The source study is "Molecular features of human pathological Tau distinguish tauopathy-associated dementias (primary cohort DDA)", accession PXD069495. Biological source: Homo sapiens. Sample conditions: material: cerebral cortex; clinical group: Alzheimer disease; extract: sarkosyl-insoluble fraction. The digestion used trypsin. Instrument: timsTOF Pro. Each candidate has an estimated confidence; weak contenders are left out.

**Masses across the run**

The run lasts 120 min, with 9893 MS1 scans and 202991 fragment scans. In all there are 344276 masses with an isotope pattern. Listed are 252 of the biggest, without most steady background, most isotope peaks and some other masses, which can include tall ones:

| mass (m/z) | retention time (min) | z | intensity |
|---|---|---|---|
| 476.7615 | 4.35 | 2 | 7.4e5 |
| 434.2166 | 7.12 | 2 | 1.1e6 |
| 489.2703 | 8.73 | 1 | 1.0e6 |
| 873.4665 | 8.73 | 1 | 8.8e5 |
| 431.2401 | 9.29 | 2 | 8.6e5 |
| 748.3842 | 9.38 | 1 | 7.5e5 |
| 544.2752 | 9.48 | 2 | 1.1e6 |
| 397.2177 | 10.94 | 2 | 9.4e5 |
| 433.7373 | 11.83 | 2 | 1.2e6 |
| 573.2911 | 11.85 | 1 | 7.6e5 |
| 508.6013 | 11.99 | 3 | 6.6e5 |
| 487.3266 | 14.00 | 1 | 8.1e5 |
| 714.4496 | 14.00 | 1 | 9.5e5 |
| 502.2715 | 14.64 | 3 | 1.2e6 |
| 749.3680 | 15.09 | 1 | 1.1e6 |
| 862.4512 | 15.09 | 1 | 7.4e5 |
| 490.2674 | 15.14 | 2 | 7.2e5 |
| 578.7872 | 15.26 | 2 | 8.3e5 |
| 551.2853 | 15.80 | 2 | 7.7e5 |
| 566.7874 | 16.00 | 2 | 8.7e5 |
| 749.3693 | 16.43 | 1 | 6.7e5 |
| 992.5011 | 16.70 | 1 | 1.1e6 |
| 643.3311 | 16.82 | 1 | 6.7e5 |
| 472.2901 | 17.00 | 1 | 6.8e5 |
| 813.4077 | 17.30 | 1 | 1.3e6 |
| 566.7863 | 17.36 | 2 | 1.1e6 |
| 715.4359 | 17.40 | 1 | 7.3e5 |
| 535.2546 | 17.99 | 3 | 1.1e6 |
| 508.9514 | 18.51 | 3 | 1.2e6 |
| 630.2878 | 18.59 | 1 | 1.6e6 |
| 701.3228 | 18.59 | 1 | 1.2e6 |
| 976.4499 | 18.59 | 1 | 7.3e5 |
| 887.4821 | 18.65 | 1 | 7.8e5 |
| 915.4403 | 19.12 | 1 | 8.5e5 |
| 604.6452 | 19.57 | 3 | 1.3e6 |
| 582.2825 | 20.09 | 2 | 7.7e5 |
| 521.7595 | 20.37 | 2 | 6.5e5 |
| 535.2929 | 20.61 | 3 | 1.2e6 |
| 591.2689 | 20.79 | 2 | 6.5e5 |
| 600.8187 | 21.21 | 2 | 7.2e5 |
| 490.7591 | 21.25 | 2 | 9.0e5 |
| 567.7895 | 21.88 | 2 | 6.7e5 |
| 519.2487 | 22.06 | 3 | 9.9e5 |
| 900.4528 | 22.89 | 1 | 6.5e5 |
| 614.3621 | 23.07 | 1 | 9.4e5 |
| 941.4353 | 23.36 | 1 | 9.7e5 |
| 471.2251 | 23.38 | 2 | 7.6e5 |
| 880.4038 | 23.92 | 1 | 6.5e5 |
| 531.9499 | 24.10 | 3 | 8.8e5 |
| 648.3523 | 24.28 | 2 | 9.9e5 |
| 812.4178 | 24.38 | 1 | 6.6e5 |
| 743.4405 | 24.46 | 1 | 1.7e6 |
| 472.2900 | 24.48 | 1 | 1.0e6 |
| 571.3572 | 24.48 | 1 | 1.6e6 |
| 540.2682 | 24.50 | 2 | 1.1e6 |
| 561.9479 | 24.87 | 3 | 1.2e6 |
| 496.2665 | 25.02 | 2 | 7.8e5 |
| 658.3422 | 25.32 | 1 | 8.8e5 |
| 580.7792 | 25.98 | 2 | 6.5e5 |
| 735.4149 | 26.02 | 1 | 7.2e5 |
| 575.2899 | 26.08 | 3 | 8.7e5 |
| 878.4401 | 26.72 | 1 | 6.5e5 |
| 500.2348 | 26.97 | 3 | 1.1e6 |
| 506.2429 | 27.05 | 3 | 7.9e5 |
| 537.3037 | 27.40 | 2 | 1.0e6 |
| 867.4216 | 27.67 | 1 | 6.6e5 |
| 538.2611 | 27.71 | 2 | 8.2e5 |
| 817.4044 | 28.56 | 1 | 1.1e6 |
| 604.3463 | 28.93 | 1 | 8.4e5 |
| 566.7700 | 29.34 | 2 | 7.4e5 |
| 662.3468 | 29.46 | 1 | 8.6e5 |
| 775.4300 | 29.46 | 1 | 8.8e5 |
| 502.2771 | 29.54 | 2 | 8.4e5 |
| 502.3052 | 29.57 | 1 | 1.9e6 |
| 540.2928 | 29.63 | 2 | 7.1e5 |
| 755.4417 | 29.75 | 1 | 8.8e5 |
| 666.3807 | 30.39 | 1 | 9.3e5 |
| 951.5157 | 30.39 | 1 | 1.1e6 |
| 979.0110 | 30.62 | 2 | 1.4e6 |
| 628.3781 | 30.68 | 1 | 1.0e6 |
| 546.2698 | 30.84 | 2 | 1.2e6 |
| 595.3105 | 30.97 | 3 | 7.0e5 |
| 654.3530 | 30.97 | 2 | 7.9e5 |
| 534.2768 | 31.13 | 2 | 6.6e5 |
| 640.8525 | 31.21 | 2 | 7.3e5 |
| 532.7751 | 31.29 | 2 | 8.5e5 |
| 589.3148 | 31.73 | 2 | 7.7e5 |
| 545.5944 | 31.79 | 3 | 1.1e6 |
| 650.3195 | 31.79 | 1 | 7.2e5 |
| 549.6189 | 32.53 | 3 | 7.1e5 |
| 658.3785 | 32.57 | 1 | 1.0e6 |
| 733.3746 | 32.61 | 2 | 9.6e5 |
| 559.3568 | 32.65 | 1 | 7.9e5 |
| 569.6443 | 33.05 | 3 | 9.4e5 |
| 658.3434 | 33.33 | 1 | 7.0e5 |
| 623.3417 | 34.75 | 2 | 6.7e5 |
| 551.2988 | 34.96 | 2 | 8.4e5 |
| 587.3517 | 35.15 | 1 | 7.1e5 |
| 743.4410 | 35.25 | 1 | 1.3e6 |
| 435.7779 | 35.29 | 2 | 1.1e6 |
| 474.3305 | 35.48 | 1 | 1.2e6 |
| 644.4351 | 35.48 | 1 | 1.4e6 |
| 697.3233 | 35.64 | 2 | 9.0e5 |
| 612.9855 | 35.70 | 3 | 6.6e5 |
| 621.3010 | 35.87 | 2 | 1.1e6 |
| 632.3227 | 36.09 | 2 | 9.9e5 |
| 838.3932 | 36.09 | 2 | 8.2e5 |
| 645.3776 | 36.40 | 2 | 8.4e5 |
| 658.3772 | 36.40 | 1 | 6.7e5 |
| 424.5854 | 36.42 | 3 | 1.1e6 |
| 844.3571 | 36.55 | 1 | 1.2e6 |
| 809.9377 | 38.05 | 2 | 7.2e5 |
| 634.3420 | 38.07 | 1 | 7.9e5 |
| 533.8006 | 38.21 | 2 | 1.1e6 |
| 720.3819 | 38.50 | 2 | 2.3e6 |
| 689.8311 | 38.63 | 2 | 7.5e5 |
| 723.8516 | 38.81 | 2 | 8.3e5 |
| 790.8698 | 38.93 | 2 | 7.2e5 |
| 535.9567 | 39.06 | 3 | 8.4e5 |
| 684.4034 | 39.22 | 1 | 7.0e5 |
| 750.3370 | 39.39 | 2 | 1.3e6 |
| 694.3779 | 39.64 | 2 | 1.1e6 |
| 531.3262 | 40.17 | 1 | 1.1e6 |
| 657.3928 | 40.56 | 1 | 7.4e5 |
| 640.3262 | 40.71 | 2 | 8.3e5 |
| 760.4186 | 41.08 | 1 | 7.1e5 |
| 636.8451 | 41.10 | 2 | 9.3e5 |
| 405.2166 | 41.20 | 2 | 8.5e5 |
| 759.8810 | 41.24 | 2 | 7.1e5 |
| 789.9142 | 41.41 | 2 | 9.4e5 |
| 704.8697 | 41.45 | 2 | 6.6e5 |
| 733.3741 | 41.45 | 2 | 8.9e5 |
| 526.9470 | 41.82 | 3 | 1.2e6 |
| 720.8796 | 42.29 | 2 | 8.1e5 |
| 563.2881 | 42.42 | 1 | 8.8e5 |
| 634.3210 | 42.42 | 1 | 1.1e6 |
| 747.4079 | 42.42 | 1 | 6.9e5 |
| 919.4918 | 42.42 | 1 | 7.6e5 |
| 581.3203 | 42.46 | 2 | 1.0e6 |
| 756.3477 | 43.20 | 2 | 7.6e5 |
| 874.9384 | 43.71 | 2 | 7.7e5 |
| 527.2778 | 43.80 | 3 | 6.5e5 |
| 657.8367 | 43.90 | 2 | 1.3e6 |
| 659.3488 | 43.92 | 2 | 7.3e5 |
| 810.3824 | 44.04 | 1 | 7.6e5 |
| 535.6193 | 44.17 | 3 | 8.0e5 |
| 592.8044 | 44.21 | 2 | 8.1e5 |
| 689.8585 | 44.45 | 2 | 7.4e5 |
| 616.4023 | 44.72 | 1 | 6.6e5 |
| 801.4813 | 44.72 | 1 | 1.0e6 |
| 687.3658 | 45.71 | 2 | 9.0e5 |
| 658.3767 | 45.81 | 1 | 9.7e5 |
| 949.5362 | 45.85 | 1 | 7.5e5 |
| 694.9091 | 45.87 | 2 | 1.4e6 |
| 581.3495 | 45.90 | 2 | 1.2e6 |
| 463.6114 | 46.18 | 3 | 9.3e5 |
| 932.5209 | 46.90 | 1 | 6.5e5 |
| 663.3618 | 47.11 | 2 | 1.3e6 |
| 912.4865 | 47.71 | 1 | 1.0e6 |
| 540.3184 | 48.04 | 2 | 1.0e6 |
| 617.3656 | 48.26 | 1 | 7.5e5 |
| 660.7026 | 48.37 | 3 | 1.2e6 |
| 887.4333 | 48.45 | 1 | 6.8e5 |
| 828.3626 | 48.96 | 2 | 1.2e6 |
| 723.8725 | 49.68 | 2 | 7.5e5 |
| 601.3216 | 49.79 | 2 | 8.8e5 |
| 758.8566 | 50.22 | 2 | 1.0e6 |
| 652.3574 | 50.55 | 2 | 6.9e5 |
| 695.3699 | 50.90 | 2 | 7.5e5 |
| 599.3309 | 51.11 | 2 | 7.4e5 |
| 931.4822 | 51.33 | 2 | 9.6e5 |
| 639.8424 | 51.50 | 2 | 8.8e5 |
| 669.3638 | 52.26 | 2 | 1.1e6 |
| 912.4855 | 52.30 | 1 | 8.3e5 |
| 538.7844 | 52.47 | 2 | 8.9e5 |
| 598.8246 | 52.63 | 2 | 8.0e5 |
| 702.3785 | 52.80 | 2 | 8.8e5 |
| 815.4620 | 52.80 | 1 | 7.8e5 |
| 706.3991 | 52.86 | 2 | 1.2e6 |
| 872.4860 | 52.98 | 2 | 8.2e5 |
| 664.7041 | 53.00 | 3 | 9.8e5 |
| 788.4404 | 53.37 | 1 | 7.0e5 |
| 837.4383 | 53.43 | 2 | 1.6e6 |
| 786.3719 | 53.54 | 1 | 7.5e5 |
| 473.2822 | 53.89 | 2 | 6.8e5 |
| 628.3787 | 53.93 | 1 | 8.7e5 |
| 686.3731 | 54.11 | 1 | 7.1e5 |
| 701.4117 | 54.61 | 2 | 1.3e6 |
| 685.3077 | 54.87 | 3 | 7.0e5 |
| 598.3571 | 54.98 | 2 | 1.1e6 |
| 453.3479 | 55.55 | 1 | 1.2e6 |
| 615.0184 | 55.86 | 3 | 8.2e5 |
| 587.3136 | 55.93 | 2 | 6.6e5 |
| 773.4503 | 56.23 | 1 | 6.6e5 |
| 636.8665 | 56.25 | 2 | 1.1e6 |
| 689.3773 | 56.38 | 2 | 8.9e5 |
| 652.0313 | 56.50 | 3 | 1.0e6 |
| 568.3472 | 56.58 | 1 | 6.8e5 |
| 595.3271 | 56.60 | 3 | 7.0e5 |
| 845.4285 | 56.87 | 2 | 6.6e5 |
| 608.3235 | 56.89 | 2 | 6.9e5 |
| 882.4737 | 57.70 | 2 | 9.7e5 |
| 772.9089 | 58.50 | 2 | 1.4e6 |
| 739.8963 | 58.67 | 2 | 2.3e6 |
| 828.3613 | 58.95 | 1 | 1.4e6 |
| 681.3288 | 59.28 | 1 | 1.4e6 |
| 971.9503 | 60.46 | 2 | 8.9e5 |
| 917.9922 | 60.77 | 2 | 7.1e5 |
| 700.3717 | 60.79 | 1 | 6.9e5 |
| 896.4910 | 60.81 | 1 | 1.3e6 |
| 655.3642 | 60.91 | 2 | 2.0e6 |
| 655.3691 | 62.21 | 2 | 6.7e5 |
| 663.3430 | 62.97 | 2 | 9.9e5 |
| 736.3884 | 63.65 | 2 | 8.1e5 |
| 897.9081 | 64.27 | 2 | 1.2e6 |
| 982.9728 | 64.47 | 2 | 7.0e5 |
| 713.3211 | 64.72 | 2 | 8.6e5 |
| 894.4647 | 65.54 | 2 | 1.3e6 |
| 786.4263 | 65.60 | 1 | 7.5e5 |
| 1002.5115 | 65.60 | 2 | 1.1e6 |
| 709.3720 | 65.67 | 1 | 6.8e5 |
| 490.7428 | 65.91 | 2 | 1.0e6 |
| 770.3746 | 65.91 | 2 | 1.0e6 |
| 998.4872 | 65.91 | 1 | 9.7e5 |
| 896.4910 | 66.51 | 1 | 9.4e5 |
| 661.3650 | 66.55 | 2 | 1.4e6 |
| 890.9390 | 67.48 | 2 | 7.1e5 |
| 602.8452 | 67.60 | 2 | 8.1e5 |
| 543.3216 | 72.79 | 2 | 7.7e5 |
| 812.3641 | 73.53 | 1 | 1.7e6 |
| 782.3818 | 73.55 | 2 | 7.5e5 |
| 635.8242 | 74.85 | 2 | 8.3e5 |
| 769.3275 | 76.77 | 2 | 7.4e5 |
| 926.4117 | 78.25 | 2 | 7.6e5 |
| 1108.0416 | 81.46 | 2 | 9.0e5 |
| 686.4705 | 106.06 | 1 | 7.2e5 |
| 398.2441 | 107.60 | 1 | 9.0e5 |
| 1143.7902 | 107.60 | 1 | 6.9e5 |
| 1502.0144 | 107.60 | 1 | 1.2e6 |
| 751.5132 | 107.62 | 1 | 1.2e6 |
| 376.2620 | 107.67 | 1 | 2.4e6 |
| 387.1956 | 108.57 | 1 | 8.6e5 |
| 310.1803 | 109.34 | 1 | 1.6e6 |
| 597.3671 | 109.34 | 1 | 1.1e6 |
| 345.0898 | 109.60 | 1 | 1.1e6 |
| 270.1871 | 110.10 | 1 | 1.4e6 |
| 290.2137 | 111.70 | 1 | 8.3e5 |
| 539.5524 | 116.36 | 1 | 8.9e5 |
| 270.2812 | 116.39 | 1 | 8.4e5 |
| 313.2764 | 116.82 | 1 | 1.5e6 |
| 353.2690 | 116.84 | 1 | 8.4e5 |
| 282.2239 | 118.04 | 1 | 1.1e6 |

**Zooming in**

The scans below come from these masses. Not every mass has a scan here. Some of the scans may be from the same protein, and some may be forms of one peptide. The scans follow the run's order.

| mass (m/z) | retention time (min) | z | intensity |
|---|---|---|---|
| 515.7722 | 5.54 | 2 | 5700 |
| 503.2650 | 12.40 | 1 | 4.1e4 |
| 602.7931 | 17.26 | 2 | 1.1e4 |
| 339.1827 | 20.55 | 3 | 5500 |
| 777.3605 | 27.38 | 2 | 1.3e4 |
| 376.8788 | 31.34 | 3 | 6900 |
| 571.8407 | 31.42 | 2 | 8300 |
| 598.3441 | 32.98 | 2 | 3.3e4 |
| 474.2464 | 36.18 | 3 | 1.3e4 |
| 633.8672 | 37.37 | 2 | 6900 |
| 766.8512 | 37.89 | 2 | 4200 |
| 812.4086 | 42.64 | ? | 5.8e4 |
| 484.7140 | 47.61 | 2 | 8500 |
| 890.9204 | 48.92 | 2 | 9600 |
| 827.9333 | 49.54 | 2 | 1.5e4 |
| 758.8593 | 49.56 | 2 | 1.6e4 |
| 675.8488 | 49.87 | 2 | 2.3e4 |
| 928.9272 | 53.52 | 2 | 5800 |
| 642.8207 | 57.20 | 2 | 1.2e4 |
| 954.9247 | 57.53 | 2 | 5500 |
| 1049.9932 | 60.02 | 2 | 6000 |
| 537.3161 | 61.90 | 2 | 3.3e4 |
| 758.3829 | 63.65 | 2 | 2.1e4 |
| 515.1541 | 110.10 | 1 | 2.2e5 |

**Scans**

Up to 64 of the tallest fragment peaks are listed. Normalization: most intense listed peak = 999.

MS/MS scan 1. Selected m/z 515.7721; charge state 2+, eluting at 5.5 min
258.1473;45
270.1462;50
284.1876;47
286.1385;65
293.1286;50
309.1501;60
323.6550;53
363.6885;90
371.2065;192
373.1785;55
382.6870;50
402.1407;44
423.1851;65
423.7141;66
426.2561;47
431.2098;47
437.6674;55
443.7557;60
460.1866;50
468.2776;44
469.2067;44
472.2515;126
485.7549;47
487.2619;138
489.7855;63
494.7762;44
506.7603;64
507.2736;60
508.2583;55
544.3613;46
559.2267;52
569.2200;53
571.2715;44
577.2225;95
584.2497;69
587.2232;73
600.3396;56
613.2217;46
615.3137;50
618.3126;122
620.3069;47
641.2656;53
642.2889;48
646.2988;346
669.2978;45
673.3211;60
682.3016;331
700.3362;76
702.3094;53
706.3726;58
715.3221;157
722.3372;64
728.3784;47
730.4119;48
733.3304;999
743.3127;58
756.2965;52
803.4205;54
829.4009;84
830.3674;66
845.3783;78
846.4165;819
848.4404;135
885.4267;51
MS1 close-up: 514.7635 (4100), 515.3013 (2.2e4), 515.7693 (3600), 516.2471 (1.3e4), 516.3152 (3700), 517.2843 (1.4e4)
Suggested sequence: ALLSC[Propionamide]TSHK
Confidence: 99%
Protein: Aldo-keto reductase family 1 member B1 (AKR1B1, P15121)
Identified fragments: y5^2 323.6550; y3 371.2065; y7^2 423.7141; y4 472.2515; precursor-18^2 506.7603; y5 646.2988; y6-18 715.3221; y6 733.3304; y7-17 829.4009; y7 846.4165

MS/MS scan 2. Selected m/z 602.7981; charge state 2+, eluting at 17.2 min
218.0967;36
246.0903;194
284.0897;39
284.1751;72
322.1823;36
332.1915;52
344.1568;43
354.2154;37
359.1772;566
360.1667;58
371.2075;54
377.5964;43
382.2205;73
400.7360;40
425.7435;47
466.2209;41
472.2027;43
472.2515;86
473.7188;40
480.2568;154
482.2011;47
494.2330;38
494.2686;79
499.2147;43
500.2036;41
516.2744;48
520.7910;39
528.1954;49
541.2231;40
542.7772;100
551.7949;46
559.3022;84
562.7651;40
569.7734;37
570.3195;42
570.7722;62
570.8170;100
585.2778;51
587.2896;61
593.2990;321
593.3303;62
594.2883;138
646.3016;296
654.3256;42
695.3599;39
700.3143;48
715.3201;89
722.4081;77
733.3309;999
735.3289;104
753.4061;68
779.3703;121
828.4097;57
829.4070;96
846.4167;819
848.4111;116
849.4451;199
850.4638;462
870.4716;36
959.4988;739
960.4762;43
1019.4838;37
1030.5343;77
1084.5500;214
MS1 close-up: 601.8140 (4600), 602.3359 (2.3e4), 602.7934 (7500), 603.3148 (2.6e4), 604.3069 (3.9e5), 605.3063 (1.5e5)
Relative to scan 1, this peptide measures about 174.05 Da heavier. Recurring here: that scan's y3, y5 and y7.
Suggested sequence: C[Propionamide]ALLSC[Propionamide]TSHK
Confidence: 99%
Protein: Aldo-keto reductase family 1 member B1 (AKR1B1, P15121)
Identified fragments: a2 218.0967; b2 246.0903; y2 284.1751; b3 359.1772; y3 371.2075; b4 472.2515; y8^2 480.2568; precursor-17^2 594.2883; y5 646.3016; b6-18 715.3201; b6 733.3309; y7-18 828.4097; y7 846.4167; y8 959.4988; y9 1030.5343

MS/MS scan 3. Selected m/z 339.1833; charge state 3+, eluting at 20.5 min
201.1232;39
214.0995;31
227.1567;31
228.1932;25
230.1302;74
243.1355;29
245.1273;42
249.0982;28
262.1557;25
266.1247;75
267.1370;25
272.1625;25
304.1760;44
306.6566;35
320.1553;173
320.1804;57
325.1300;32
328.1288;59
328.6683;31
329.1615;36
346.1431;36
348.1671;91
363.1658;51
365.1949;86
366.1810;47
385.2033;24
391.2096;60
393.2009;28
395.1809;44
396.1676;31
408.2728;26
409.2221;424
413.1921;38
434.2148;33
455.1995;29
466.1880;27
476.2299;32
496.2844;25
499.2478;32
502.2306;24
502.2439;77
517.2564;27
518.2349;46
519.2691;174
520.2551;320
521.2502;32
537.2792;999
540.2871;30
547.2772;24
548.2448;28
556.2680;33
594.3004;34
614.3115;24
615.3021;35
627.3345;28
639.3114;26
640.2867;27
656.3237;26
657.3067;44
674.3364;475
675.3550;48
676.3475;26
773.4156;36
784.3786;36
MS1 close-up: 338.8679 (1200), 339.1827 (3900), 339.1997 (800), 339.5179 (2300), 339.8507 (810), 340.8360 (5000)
Suggested sequence: LEVHQFSR
Confidence: 99%
Protein: Spectrin beta chain, non-erythrocytic 1 (SPTBN1, Q01082)
Identified fragments: b2 243.1355; y2-17 245.1273; y2 262.1557; int(HQ) 266.1247; y5-18^2 328.6683; y5-17^2 329.1615; int(EVH-18) 348.1671; int(QFS) 363.1658; int(VHQ) 365.1949; int(EVH) 366.1810; y3-18 391.2096; y3 409.2221; y4-18 519.2691; y4-17 520.2551; y4 537.2792; y5-18 656.3237; y5-17 657.3067; y5 674.3364; y6 773.4156

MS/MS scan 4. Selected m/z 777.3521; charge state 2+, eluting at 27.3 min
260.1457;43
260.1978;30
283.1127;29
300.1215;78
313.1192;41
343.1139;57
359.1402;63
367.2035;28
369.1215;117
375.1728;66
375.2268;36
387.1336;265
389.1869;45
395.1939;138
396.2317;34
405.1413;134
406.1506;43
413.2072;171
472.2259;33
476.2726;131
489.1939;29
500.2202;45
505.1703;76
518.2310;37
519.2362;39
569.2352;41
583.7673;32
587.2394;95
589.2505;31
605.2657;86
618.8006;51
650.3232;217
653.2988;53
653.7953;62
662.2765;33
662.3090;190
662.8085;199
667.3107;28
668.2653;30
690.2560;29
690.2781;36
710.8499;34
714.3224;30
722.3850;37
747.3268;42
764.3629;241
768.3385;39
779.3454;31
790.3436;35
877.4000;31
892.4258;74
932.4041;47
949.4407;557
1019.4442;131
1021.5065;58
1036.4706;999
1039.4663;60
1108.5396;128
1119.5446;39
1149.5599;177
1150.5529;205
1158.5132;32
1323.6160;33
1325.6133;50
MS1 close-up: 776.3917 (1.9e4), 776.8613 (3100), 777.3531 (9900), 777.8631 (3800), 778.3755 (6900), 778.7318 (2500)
Suggested sequence: ETC[Propionamide]LSGQNC[Propionamide]TDIK
Confidence: 99%
Protein: Rho GTPase-activating protein 5 (ARHGAP5, Q13017)
Identified fragments: y2 260.1978; int(C[Propionamide]LS) 375.1728; y3 375.2268; b3-18 387.1336; int(TC[Propionamide]L) 389.1869; b3 405.1413; y4 476.2726; b4-18 500.2202; int(NC[Propionamide]TD) 505.1703; b4 518.2310; b5-18 587.2394; b5 605.2657; y5 650.3232; y11-18^2 653.2988; y11-17^2 653.7953; b6 662.2765; y11^2 662.3090; y11^2+i 662.8085; y6-17 747.3268; y6 764.3629; precursor-18^2 768.3385; b7 790.3436; y7 892.4258; y8-17 932.4041; y8 949.4407; y9-17 1019.4442; y9 1036.4706; y10 1149.5599; y11 1323.6160

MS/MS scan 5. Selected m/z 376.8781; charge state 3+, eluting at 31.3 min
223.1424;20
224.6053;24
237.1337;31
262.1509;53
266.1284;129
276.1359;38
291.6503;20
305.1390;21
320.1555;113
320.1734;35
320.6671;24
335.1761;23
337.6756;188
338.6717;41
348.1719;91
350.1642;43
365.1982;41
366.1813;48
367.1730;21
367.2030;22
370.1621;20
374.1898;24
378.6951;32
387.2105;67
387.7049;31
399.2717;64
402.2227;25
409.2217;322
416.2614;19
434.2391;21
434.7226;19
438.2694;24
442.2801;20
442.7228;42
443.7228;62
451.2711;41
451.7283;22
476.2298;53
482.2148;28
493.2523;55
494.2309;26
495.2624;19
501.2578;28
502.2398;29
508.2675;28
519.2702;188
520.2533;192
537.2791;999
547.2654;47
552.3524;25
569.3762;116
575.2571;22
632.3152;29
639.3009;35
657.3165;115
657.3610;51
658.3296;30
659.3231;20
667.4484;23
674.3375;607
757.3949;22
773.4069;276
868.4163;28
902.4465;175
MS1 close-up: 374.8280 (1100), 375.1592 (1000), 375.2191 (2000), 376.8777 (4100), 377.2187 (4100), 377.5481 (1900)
Relative to scan 3, the neutral mass is about 113.08 Da heavier. Shared peaks include scan 3's y2, y3, y4, y5 and y6.
Suggested sequence: ILEVHQFSR
Confidence: 99%
Protein: Spectrin beta chain, non-erythrocytic 1 (SPTBN1, Q01082)
Identified fragments: int(VH) 237.1337; y2 262.1509; int(QF) 276.1359; y5^2 337.6756; y6-17^2 378.6951; y6^2 387.2105; y3 409.2217; b7^2 434.2391; y7-18^2 442.7228; y7^2 451.7283; y8^2 508.2675; y4-18 519.2702; y4-17 520.2533; y4 537.2791; y5-17 657.3165; y5 674.3375; y6 773.4069; y7 902.4465

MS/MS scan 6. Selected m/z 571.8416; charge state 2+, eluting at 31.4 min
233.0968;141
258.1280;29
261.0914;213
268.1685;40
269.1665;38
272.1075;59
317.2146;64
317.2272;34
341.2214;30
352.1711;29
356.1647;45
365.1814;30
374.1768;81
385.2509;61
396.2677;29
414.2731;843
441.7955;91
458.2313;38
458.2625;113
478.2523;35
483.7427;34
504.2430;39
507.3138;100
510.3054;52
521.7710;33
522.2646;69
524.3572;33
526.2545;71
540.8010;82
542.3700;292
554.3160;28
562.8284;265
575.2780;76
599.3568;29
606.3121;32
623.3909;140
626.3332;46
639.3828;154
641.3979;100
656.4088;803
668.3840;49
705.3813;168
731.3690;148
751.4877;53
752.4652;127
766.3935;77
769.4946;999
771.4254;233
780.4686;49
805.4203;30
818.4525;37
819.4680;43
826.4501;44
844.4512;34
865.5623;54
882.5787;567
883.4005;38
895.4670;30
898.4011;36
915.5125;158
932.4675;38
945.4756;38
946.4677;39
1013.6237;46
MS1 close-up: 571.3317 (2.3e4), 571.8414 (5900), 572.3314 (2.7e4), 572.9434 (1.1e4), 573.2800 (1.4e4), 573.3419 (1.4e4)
Suggested sequence: EMILNKPGLK
Confidence: 99%
Protein: Aldo-keto reductase family 1 member B1 (AKR1B1, P15121) (or a close relative)
Identified fragments: a2 233.0968; b2 261.0914; int(PGL) 268.1685; y3 317.2146; int(ILN) 341.2214; b3-18 356.1647; b3 374.1768; y7^2 385.2509; y4 414.2731; y8^2 441.7955; y9^2 507.3138; y5 542.3700; precursor-18^2 562.8284; y6-17 639.3828; y6 656.4088; y7-17 752.4652; y7 769.4946; b7 826.4501; y8-17 865.5623; y8 882.5787; y9 1013.6237

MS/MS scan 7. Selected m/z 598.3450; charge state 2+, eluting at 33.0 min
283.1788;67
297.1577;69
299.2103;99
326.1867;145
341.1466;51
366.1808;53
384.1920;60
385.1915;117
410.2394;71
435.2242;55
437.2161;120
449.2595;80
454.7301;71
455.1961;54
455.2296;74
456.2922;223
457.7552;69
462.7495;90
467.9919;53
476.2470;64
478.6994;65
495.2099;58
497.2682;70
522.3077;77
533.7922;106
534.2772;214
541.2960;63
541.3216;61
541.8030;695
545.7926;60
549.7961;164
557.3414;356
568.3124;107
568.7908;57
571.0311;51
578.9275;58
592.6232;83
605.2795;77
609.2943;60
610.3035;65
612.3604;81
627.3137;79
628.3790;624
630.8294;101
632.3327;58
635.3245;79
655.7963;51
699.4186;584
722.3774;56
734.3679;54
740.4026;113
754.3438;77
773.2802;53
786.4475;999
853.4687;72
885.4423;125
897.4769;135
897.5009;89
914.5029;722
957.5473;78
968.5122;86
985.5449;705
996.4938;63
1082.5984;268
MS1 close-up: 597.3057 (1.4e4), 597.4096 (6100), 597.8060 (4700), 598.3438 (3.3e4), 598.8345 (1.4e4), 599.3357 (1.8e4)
Suggested sequence: LPAQSAATLPAR
Confidence: 99%
Protein: Spectrin beta chain, non-erythrocytic 1 (SPTBN1, Q01082)
Identified fragments: int(PAQ) 297.1577; y3-17 326.1867; b4 410.2394; y4 456.2922; y9^2 457.7552; b5 497.2682; y11^2 541.8030; y5 557.3414; b6 568.3124; y6 628.3790; y7 699.4186; b8-18 722.3774; b8 740.4026; y8 786.4475; b9 853.4687; y9-17 897.4769; y9 914.5029; y10-17 968.5122; y10 985.5449; y11 1082.5984

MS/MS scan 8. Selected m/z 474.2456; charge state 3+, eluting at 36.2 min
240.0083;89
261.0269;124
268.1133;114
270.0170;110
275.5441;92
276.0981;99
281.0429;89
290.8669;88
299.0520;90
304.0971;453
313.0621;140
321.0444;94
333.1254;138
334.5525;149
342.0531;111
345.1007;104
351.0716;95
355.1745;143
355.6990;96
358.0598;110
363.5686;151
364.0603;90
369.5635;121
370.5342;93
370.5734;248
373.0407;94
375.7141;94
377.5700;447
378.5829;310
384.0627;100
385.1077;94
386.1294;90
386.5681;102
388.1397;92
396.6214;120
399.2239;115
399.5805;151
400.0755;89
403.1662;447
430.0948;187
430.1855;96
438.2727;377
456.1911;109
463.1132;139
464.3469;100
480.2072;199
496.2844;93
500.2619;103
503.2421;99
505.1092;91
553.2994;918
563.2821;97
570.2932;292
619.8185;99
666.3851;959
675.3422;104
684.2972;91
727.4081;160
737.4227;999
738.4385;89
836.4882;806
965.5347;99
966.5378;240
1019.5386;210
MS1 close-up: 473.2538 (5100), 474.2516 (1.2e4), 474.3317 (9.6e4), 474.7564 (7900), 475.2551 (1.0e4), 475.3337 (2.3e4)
Suggested sequence: [Glu->pyro-Glu]-EAVC[Propionamide]EVALDYKK
Confidence: 75%
Protein: Spectrin beta chain, non-erythrocytic 1 (SPTBN1, Q01082), if the peptide is right
Identified fragments: int(VALD) 399.2239; int(VC[Propionamide]E) 403.1662; y3 438.2727; b4 456.1911; y4 553.2994; y9^2 570.2932; y10^2 619.8185; y5 666.3851; b6 684.2972; y6 737.4227; y7 836.4882; y8 965.5347

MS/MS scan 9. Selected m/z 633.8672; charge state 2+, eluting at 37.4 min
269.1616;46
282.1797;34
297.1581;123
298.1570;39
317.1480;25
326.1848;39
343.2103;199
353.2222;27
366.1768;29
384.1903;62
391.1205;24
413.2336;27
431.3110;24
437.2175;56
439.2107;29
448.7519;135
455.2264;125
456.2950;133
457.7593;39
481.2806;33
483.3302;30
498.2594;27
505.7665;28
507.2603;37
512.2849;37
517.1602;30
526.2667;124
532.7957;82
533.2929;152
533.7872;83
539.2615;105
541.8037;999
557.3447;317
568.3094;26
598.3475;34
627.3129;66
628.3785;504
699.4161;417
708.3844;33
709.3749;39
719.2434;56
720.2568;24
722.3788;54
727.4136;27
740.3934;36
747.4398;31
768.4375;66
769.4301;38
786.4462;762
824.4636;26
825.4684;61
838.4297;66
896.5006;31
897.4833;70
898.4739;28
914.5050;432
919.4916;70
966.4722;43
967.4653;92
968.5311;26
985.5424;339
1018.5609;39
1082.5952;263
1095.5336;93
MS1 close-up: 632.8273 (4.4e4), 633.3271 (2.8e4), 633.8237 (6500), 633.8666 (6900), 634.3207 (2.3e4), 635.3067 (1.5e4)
Compared with scan 7, the neutral mass is about 71.04 Da heavier. Shared peaks include that scan's y6, y7, y8, y9, y9^2, y10, y11 and y11^2. Moved by the same mass: scan 7's b4 to 481.2806 (b5 here), b5 to 568.3094 (b6 here).
Suggested sequence: ALPAQSAATLPAR
Confidence: 99%
Protein: Spectrin beta chain, non-erythrocytic 1 (SPTBN1, Q01082)
Identified fragments: b3 282.1797; int(PAQ) 297.1581; y3-17 326.1848; y3 343.2103; b4 353.2222; int(PAQS) 384.1903; y9-18^2 448.7519; int(PAQSA) 455.2264; y4 456.2950; y9^2 457.7593; b5 481.2806; int(PAQSAA) 526.2667; y11-18^2 532.7957; y11-17^2 533.2929; y11^2 541.8037; y5 557.3447; b6 568.3094; y12^2 598.3475; y6 628.3785; y7 699.4161; y8-18 768.4375; y8-17 769.4301; y8 786.4462; y9-18 896.5006; y9-17 897.4833; y9 914.5050; y10-17 968.5311; y10 985.5424; y11 1082.5952

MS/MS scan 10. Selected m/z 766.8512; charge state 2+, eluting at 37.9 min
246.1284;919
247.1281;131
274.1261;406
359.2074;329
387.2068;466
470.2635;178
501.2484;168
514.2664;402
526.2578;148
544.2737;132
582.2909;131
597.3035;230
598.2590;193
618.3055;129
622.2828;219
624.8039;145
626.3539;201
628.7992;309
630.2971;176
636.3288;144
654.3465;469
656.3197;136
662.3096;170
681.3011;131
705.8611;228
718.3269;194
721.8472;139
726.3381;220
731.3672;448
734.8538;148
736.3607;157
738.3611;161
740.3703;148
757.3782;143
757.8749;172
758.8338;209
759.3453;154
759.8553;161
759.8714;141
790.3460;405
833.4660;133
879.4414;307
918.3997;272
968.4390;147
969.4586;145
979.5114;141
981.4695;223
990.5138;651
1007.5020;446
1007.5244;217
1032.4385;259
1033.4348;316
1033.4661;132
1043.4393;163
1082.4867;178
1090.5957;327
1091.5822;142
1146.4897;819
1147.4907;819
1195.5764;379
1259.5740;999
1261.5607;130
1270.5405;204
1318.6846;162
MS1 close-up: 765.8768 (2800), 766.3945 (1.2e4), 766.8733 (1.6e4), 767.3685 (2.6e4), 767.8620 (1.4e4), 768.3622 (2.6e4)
Suggested sequence: C[Propionamide]VINNQEM[Oxidation]GFYK
Confidence: 99%
Protein: Spectrin beta chain, non-erythrocytic 1 (SPTBN1, Q01082)
Identified fragments: a2 246.1284; b2 274.1261; a3 359.2074; b3 387.2068; b4 501.2484; y4 514.2664; y5-64 597.3035; b5-17 598.2590; y10^2 630.2971; precursor-64^2 734.8538; y6 790.3460; y7 918.3997; y8 1032.4385; y8+i 1033.4348; y9-64 1082.4867; y9 1146.4897; y9+i 1147.4907; y10-64 1195.5764; y10 1259.5740

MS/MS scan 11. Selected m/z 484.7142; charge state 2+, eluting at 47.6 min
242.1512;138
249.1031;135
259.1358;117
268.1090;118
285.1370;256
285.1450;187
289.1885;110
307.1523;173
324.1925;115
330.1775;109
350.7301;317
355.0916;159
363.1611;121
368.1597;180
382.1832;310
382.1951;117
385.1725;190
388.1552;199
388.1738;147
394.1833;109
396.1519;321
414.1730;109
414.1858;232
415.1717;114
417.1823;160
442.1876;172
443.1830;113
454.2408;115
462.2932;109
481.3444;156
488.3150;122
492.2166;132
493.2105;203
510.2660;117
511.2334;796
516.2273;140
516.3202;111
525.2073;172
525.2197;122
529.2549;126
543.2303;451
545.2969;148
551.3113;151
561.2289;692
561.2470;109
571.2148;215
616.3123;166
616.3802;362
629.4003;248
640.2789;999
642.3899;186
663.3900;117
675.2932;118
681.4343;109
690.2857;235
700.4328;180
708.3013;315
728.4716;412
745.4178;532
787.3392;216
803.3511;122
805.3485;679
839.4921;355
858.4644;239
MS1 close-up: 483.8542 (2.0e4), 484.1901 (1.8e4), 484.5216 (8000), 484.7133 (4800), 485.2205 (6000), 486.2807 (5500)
Suggested sequence: YPFHEEF
Confidence: 95%
Protein: Aldo-keto reductase family 1 member B1 (AKR1B1, P15121)
Identified fragments: y4-18 543.2303; y4 561.2289; y5-18 690.2857; y5 708.3013; y6-18 787.3392; b6 803.3511; y6 805.3485

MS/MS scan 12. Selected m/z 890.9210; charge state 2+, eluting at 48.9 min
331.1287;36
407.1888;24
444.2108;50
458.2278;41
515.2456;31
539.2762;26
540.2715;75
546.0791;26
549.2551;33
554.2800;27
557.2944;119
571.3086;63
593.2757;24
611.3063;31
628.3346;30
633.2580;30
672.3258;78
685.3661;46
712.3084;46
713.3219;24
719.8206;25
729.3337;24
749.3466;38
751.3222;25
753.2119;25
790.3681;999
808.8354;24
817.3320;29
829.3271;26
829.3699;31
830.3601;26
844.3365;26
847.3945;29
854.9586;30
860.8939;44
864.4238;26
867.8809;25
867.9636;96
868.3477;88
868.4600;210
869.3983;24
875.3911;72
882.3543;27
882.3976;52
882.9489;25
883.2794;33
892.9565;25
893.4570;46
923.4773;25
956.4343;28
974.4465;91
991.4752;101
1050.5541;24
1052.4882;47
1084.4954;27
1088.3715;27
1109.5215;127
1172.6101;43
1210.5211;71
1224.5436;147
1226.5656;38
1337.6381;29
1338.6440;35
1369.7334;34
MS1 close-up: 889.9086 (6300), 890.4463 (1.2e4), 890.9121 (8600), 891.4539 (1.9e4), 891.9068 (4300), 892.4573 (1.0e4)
Suggested sequence: LESNLDGYVPTSDSQR
Confidence: 90%
Protein: Activity-regulated cytoskeleton-associated protein (ARC, Q7LC44)
Identified fragments: b4 444.2108; b5-18 539.2762; b5-17 540.2715; b5 557.2944; b6 672.3258; b7-17 712.3084; b7 729.3337; y7 790.3681; b8-17 875.3911; precursor-17^2 882.3976; b9-17 974.4465; b9 991.4752; y9 1052.4882; y10 1109.5215; y11 1224.5436; y12 1337.6381; y12+i 1338.6440

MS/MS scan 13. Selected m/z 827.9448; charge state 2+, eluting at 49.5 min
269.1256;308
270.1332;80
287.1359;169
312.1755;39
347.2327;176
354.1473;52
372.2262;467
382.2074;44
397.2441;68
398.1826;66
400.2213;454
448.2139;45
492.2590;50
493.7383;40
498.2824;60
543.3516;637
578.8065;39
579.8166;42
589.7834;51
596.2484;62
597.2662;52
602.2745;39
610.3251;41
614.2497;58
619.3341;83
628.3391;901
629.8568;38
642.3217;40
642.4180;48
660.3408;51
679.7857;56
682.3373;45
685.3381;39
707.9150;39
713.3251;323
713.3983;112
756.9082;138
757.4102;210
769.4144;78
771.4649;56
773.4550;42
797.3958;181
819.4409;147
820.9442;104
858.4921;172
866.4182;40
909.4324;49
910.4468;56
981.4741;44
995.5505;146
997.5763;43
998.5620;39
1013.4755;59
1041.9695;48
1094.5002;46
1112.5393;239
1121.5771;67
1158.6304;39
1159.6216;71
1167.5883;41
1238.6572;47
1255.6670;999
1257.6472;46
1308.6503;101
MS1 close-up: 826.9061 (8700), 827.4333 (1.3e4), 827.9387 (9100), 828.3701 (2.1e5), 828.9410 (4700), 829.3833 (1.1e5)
Suggested sequence: AASGIPYHSEVPVSLK
Confidence: 99%
Protein: Spectrin beta chain, non-erythrocytic 1 (SPTBN1, Q01082)
Identified fragments: b4-18 269.1256; b4 287.1359; y3 347.2327; a5 372.2262; b5-18 382.2074; int(PVSL) 397.2441; int(PYH) 398.1826; b5 400.2213; y9^2 498.2824; y5 543.3516; y10^2 579.8166; y11-18^2 619.3341; y11^2 628.3391; b7-18 642.3217; y6 642.4180; b7 660.3408; int(PYHSEV) 713.3251; y13^2 713.3983; y14^2 756.9082; y14^2+i 757.4102; y7 771.4649; b8 797.3958; precursor-17^2 819.4409; y8 858.4921; b9-18 866.4182; y9 995.5505; b10 1013.4755; b11 1112.5393; y10 1158.6304; y11-17 1238.6572; y11 1255.6670; b13 1308.6503

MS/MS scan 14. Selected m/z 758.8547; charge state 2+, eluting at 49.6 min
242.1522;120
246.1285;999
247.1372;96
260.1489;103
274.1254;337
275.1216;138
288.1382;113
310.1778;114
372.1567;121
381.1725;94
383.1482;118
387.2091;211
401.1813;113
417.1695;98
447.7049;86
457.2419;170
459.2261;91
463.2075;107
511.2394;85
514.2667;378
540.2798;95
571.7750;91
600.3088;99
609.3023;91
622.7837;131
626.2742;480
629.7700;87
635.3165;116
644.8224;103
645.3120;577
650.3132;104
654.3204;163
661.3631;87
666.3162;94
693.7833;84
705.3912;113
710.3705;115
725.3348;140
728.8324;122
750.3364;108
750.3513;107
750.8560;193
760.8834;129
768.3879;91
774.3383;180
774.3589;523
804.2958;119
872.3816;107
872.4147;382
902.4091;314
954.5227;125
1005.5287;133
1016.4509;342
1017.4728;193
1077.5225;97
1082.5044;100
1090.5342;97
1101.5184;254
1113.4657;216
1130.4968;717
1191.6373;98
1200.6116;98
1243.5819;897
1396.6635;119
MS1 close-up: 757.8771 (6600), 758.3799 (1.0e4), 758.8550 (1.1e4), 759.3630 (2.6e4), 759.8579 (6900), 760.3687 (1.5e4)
Compared with scan 10, this peptide measures about 15.99 Da lighter. Recurring here: scan 10's b2, b3 and y4. Moved by the same mass: scan 10's y6 to 774.3589, y7 to 902.4091, y8 to 1016.4509, y9 to 1130.4968, y10 to 1243.5819.
Suggested sequence: C[Propionamide]VINNQEMGFYK
Confidence: 99%
Protein: Spectrin beta chain, non-erythrocytic 1 (SPTBN1, Q01082)
Identified fragments: a2 246.1285; b2 274.1254; y2 310.1778; b3 387.2091; y3 457.2419; y4 514.2667; y5 645.3120; b6-18 725.3348; precursor-17^2 750.3364; y6 774.3589; b7 872.3816; y7 902.4091; y8 1016.4509; y9-17 1113.4657; y9 1130.4968; y10 1243.5819

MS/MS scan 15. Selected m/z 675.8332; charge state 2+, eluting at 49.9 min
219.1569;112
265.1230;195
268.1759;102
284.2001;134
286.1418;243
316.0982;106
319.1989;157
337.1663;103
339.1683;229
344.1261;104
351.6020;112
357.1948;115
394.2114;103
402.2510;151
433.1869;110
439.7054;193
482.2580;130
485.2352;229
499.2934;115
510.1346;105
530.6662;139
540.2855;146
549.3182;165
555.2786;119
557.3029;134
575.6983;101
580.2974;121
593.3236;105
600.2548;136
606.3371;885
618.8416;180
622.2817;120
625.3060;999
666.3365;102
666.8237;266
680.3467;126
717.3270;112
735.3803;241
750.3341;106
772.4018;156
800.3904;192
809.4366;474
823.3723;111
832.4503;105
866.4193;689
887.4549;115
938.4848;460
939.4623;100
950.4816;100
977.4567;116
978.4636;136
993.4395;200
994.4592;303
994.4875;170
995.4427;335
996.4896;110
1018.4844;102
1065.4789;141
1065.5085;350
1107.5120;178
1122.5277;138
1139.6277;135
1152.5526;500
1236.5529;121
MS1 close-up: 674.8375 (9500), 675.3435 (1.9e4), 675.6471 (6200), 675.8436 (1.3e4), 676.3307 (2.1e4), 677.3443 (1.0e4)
Suggested sequence: TPSAQMEGFLNR
Confidence: 99%
Protein: Spectrin beta chain, non-erythrocytic 1 (SPTBN1, Q01082)
Identified fragments: b3 286.1418; b4-18 339.1683; y3 402.2510; b5 485.2352; y4 549.3182; y5 606.3371; y11^2 625.3060; precursor-18^2 666.8237; y6 735.3803; y7 866.4193; y8-17 977.4567; y8-17+i 978.4636; y8 994.4875; y9 1065.5085; y10 1152.5526

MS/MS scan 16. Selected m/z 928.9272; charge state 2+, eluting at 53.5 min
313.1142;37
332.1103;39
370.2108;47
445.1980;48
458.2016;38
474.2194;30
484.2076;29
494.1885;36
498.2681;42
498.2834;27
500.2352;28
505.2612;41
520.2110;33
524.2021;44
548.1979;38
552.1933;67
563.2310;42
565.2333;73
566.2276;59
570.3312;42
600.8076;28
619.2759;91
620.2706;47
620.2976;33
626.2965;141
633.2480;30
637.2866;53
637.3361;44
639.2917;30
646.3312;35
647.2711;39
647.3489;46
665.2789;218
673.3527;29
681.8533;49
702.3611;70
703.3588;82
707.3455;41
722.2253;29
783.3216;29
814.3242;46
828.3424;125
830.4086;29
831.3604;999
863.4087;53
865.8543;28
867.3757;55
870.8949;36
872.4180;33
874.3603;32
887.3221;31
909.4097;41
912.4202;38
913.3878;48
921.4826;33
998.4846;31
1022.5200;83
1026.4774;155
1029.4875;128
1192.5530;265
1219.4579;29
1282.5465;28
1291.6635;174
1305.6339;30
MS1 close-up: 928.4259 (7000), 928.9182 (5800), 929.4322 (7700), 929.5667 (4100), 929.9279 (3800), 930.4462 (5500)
Suggested sequence: GYSDEIYVVPDDSQNR
Confidence: 90%
Protein: Rho GTPase-activating protein 5 (ARHGAP5, Q13017)
Identified fragments: int(SDE) 332.1103; a5 524.2021; b5 552.1933; y5 619.2759; a6 637.2866; b6-18 647.2711; b6 665.2789; y7-17 814.3242; b7 828.3424; y7 831.3604; b8-18 909.4097; y8-18 912.4202; y8-17 913.3878; a9 998.4846; b9 1026.4774; y9 1029.4875; y10 1192.5530; y11 1305.6339

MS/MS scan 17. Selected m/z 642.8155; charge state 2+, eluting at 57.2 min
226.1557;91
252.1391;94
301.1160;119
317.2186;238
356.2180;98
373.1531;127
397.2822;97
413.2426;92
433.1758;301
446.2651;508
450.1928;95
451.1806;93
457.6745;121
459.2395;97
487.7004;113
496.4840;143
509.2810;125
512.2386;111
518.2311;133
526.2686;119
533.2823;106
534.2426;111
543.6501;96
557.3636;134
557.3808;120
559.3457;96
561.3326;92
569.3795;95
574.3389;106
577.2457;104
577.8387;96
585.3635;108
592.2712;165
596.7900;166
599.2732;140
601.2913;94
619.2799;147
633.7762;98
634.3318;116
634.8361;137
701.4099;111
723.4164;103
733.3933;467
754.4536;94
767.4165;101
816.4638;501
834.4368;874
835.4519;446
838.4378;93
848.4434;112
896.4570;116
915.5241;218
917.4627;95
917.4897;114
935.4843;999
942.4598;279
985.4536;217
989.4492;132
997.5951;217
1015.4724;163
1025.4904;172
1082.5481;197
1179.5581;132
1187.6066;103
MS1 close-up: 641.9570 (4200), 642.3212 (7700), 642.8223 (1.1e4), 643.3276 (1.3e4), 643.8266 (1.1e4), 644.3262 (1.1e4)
Suggested sequence: DSFTTC[Propionamide]IELGK
Confidence: 99%
Protein: Spectrin beta chain, non-erythrocytic 1 (SPTBN1, Q01082)
Identified fragments: y3 317.2186; int(IEL) 356.2180; int(IELG) 413.2426; b4-18 433.1758; y4 446.2651; b4 451.1806; y8-18^2 459.2395; int(TC[Propionamide]IE) 518.2311; y5 559.3457; y6 733.3933; y7 834.4368; y8-18 917.4627; y8 935.4843; y9 1082.5481

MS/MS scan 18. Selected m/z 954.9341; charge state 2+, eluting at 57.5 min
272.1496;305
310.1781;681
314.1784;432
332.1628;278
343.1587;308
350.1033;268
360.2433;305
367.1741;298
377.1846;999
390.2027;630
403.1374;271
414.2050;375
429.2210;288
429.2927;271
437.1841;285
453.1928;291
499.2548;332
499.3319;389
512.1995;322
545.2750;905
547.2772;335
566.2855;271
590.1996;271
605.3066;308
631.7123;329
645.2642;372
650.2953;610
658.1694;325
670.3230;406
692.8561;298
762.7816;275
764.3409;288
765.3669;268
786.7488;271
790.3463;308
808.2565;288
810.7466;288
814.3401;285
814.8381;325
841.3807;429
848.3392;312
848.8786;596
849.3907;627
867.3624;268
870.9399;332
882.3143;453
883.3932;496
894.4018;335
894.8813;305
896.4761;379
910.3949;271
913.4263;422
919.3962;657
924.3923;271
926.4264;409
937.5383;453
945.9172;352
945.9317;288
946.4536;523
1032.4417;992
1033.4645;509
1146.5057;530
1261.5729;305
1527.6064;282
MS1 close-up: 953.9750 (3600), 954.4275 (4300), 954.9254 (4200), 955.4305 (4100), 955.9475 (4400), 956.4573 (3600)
Relative to scan 10, the neutral mass is about 376.17 Da heavier. Shared peaks include that scan's y6, y8 and y9. Moved by the same mass: that scan's b2 to 650.2953 (b5 here).
Suggested sequence: NVYC[Propionamide]VINNQEM[Oxidation]GFYK
Confidence: 70%
Protein: Spectrin beta chain, non-erythrocytic 1 (SPTBN1, Q01082), if the peptide is right
Identified fragments: y2 310.1781; b3 377.1846; b5 650.2953; y6 790.3463; precursor-18^2 945.9317; y8 1032.4417; y9 1146.5057

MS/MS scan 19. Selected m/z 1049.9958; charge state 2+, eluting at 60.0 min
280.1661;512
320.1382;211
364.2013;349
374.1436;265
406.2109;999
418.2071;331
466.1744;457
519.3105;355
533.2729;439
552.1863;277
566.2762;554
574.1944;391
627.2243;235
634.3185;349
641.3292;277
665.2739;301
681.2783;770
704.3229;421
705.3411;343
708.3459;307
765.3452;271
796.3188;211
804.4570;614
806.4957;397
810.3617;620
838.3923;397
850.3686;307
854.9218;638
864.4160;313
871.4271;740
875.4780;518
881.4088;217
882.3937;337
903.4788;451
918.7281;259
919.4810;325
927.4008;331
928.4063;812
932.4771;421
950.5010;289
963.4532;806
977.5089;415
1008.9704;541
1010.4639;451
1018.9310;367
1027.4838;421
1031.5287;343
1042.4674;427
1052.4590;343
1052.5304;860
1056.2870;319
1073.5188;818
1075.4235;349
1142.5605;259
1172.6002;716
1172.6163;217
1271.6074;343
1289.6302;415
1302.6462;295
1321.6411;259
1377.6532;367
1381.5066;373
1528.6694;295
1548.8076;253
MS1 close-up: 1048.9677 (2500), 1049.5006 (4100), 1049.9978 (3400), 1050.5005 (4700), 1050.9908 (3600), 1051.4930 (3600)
Suggested sequence: none found

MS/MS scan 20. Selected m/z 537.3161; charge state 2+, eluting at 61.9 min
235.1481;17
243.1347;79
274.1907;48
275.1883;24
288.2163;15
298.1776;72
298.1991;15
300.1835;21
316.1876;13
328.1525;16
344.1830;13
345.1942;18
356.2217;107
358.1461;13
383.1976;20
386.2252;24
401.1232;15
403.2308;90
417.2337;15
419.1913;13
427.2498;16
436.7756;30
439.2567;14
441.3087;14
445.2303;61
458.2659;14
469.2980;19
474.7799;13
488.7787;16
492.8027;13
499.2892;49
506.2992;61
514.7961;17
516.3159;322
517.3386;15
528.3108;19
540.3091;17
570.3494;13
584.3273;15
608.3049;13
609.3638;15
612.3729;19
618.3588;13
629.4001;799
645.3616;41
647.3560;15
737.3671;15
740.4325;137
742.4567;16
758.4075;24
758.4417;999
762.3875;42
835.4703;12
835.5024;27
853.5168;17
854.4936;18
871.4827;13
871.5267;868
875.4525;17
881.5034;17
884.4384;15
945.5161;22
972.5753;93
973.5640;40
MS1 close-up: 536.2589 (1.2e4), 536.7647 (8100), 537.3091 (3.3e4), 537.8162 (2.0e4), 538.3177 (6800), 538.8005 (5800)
Suggested sequence: TTLELLEVR
Confidence: 99%
Protein: Spectrin beta chain, non-erythrocytic 1 (SPTBN1, Q01082)
Identified fragments: int(LE) 243.1347; y2 274.1907; b3-18 298.1776; b3 316.1876; int(TLE) 344.1830; int(LEL) 356.2217; y3 403.2308; a4 417.2337; b4 445.2303; y4-17 499.2892; y4 516.3159; precursor-18^2 528.3108; b5-18 540.3091; y5-17 612.3729; y5 629.4001; y6-18 740.4325; y6 758.4417; y7-18 853.5168; y7-17 854.4936; y7 871.5267; b8-18 881.5034; y8 972.5753

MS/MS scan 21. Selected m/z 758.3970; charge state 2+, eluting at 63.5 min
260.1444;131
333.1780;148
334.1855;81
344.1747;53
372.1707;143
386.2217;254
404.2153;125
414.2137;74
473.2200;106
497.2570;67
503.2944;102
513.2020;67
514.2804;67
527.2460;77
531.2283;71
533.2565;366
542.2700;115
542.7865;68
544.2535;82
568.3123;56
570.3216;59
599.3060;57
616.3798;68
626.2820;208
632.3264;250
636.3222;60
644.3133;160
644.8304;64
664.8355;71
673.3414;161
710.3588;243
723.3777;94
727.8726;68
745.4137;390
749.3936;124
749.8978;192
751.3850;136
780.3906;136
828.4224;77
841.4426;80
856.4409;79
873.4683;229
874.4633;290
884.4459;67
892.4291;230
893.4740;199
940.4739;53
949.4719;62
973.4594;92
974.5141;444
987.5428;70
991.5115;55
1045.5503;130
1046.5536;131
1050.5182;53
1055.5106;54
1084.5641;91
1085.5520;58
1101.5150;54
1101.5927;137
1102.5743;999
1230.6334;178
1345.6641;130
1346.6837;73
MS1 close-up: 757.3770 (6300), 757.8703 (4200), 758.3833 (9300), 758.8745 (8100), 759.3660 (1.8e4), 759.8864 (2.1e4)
Suggested sequence: AVGWGATQLVEAADK
Confidence: 99%
Protein: Huntingtin-interacting protein 1-related protein (HIP1R, O75146)
Identified fragments: y3 333.1780; a4 386.2217; y4 404.2153; b4 414.2137; y10-18^2 514.2804; y5 533.2565; b6 542.2700; y11-18^2 542.7865; y6 632.3264; y12-17^2 636.3222; y12^2 644.8304; y13-17^2 664.8355; y13^2 673.3414; y7 745.4137; precursor-18^2 749.3936; precursor-18^2+i 749.8978; y8-17 856.4409; y8 873.4683; y9 974.5141; y10 1045.5503; y10+i 1046.5536; y11-18 1084.5641; y11-17 1085.5520; y11 1102.5743; y13 1345.6641

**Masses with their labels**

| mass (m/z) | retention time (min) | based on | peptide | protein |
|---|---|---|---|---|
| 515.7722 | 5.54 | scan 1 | ALLSC[Propionamide]TSHK | AKR1B1 |
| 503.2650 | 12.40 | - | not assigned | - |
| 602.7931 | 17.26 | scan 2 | C[Propionamide]ALLSC[Propionamide]TSHK | AKR1B1 |
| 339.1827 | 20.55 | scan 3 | LEVHQFSR | SPTBN1 |
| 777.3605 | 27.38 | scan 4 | ETC[Propionamide]LSGQNC[Propionamide]TDIK | ARHGAP5 |
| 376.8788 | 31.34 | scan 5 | ILEVHQFSR | SPTBN1 |
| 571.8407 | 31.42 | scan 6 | EMILNKPGLK | AKR1B1 (or a close relative) |
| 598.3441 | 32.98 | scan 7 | LPAQSAATLPAR | SPTBN1 |
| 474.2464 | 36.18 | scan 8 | [Glu->pyro-Glu]-EAVC[Propionamide]EVALDYKK (uncertain) | SPTBN1, if the peptide is right |
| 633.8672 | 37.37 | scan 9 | ALPAQSAATLPAR | SPTBN1 |
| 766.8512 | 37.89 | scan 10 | C[Propionamide]VINNQEM[Oxidation]GFYK | SPTBN1 |
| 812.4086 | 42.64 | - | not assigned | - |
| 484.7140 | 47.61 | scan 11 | YPFHEEF | AKR1B1 |
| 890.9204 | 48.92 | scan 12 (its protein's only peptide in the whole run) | LESNLDGYVPTSDSQR | ARC (rests on one peptide) |
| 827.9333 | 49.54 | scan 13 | AASGIPYHSEVPVSLK | SPTBN1 |
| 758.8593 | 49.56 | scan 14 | C[Propionamide]VINNQEMGFYK | SPTBN1 |
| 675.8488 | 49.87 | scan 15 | TPSAQMEGFLNR | SPTBN1 |
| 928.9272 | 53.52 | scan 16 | GYSDEIYVVPDDSQNR | ARHGAP5 |
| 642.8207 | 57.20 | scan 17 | DSFTTC[Propionamide]IELGK | SPTBN1 |
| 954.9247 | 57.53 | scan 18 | NVYC[Propionamide]VINNQEM[Oxidation]GFYK (uncertain) | SPTBN1, if the peptide is right |
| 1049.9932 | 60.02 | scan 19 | not assigned | - |
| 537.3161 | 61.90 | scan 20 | TTLELLEVR | SPTBN1 |
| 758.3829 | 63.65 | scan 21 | AVGWGATQLVEAADK | HIP1R |
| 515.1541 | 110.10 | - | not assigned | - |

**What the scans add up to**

- Scans 1, 2, 6 and 11: 4 peptides of Aldo-keto reductase family 1 member B1 (AKR1B1, P15121). These scans cover residues 168-177, 299-308 and 310-316 of its 316 residues. 1 of the peptides could also come from a close relative.
- Scans 3, 5, 7, 9, 10, 13, 14, 15, 17 and 20: 9 peptides of Spectrin beta chain, non-erythrocytic 1 (SPTBN1, Q01082). These scans cover residues 1965-1975, 2016-2024, 2080-2088, 2179-2191, 2195-2206, 2227-2238 and 2243-2258 of its 2364 residues. Scans 8 and 18 may belong here too.
- Scans 4 and 16: 2 peptides of Rho GTPase-activating protein 5 (ARHGAP5, Q13017). These scans cover residues 555-567 and 1103-1118 of its 1502 residues.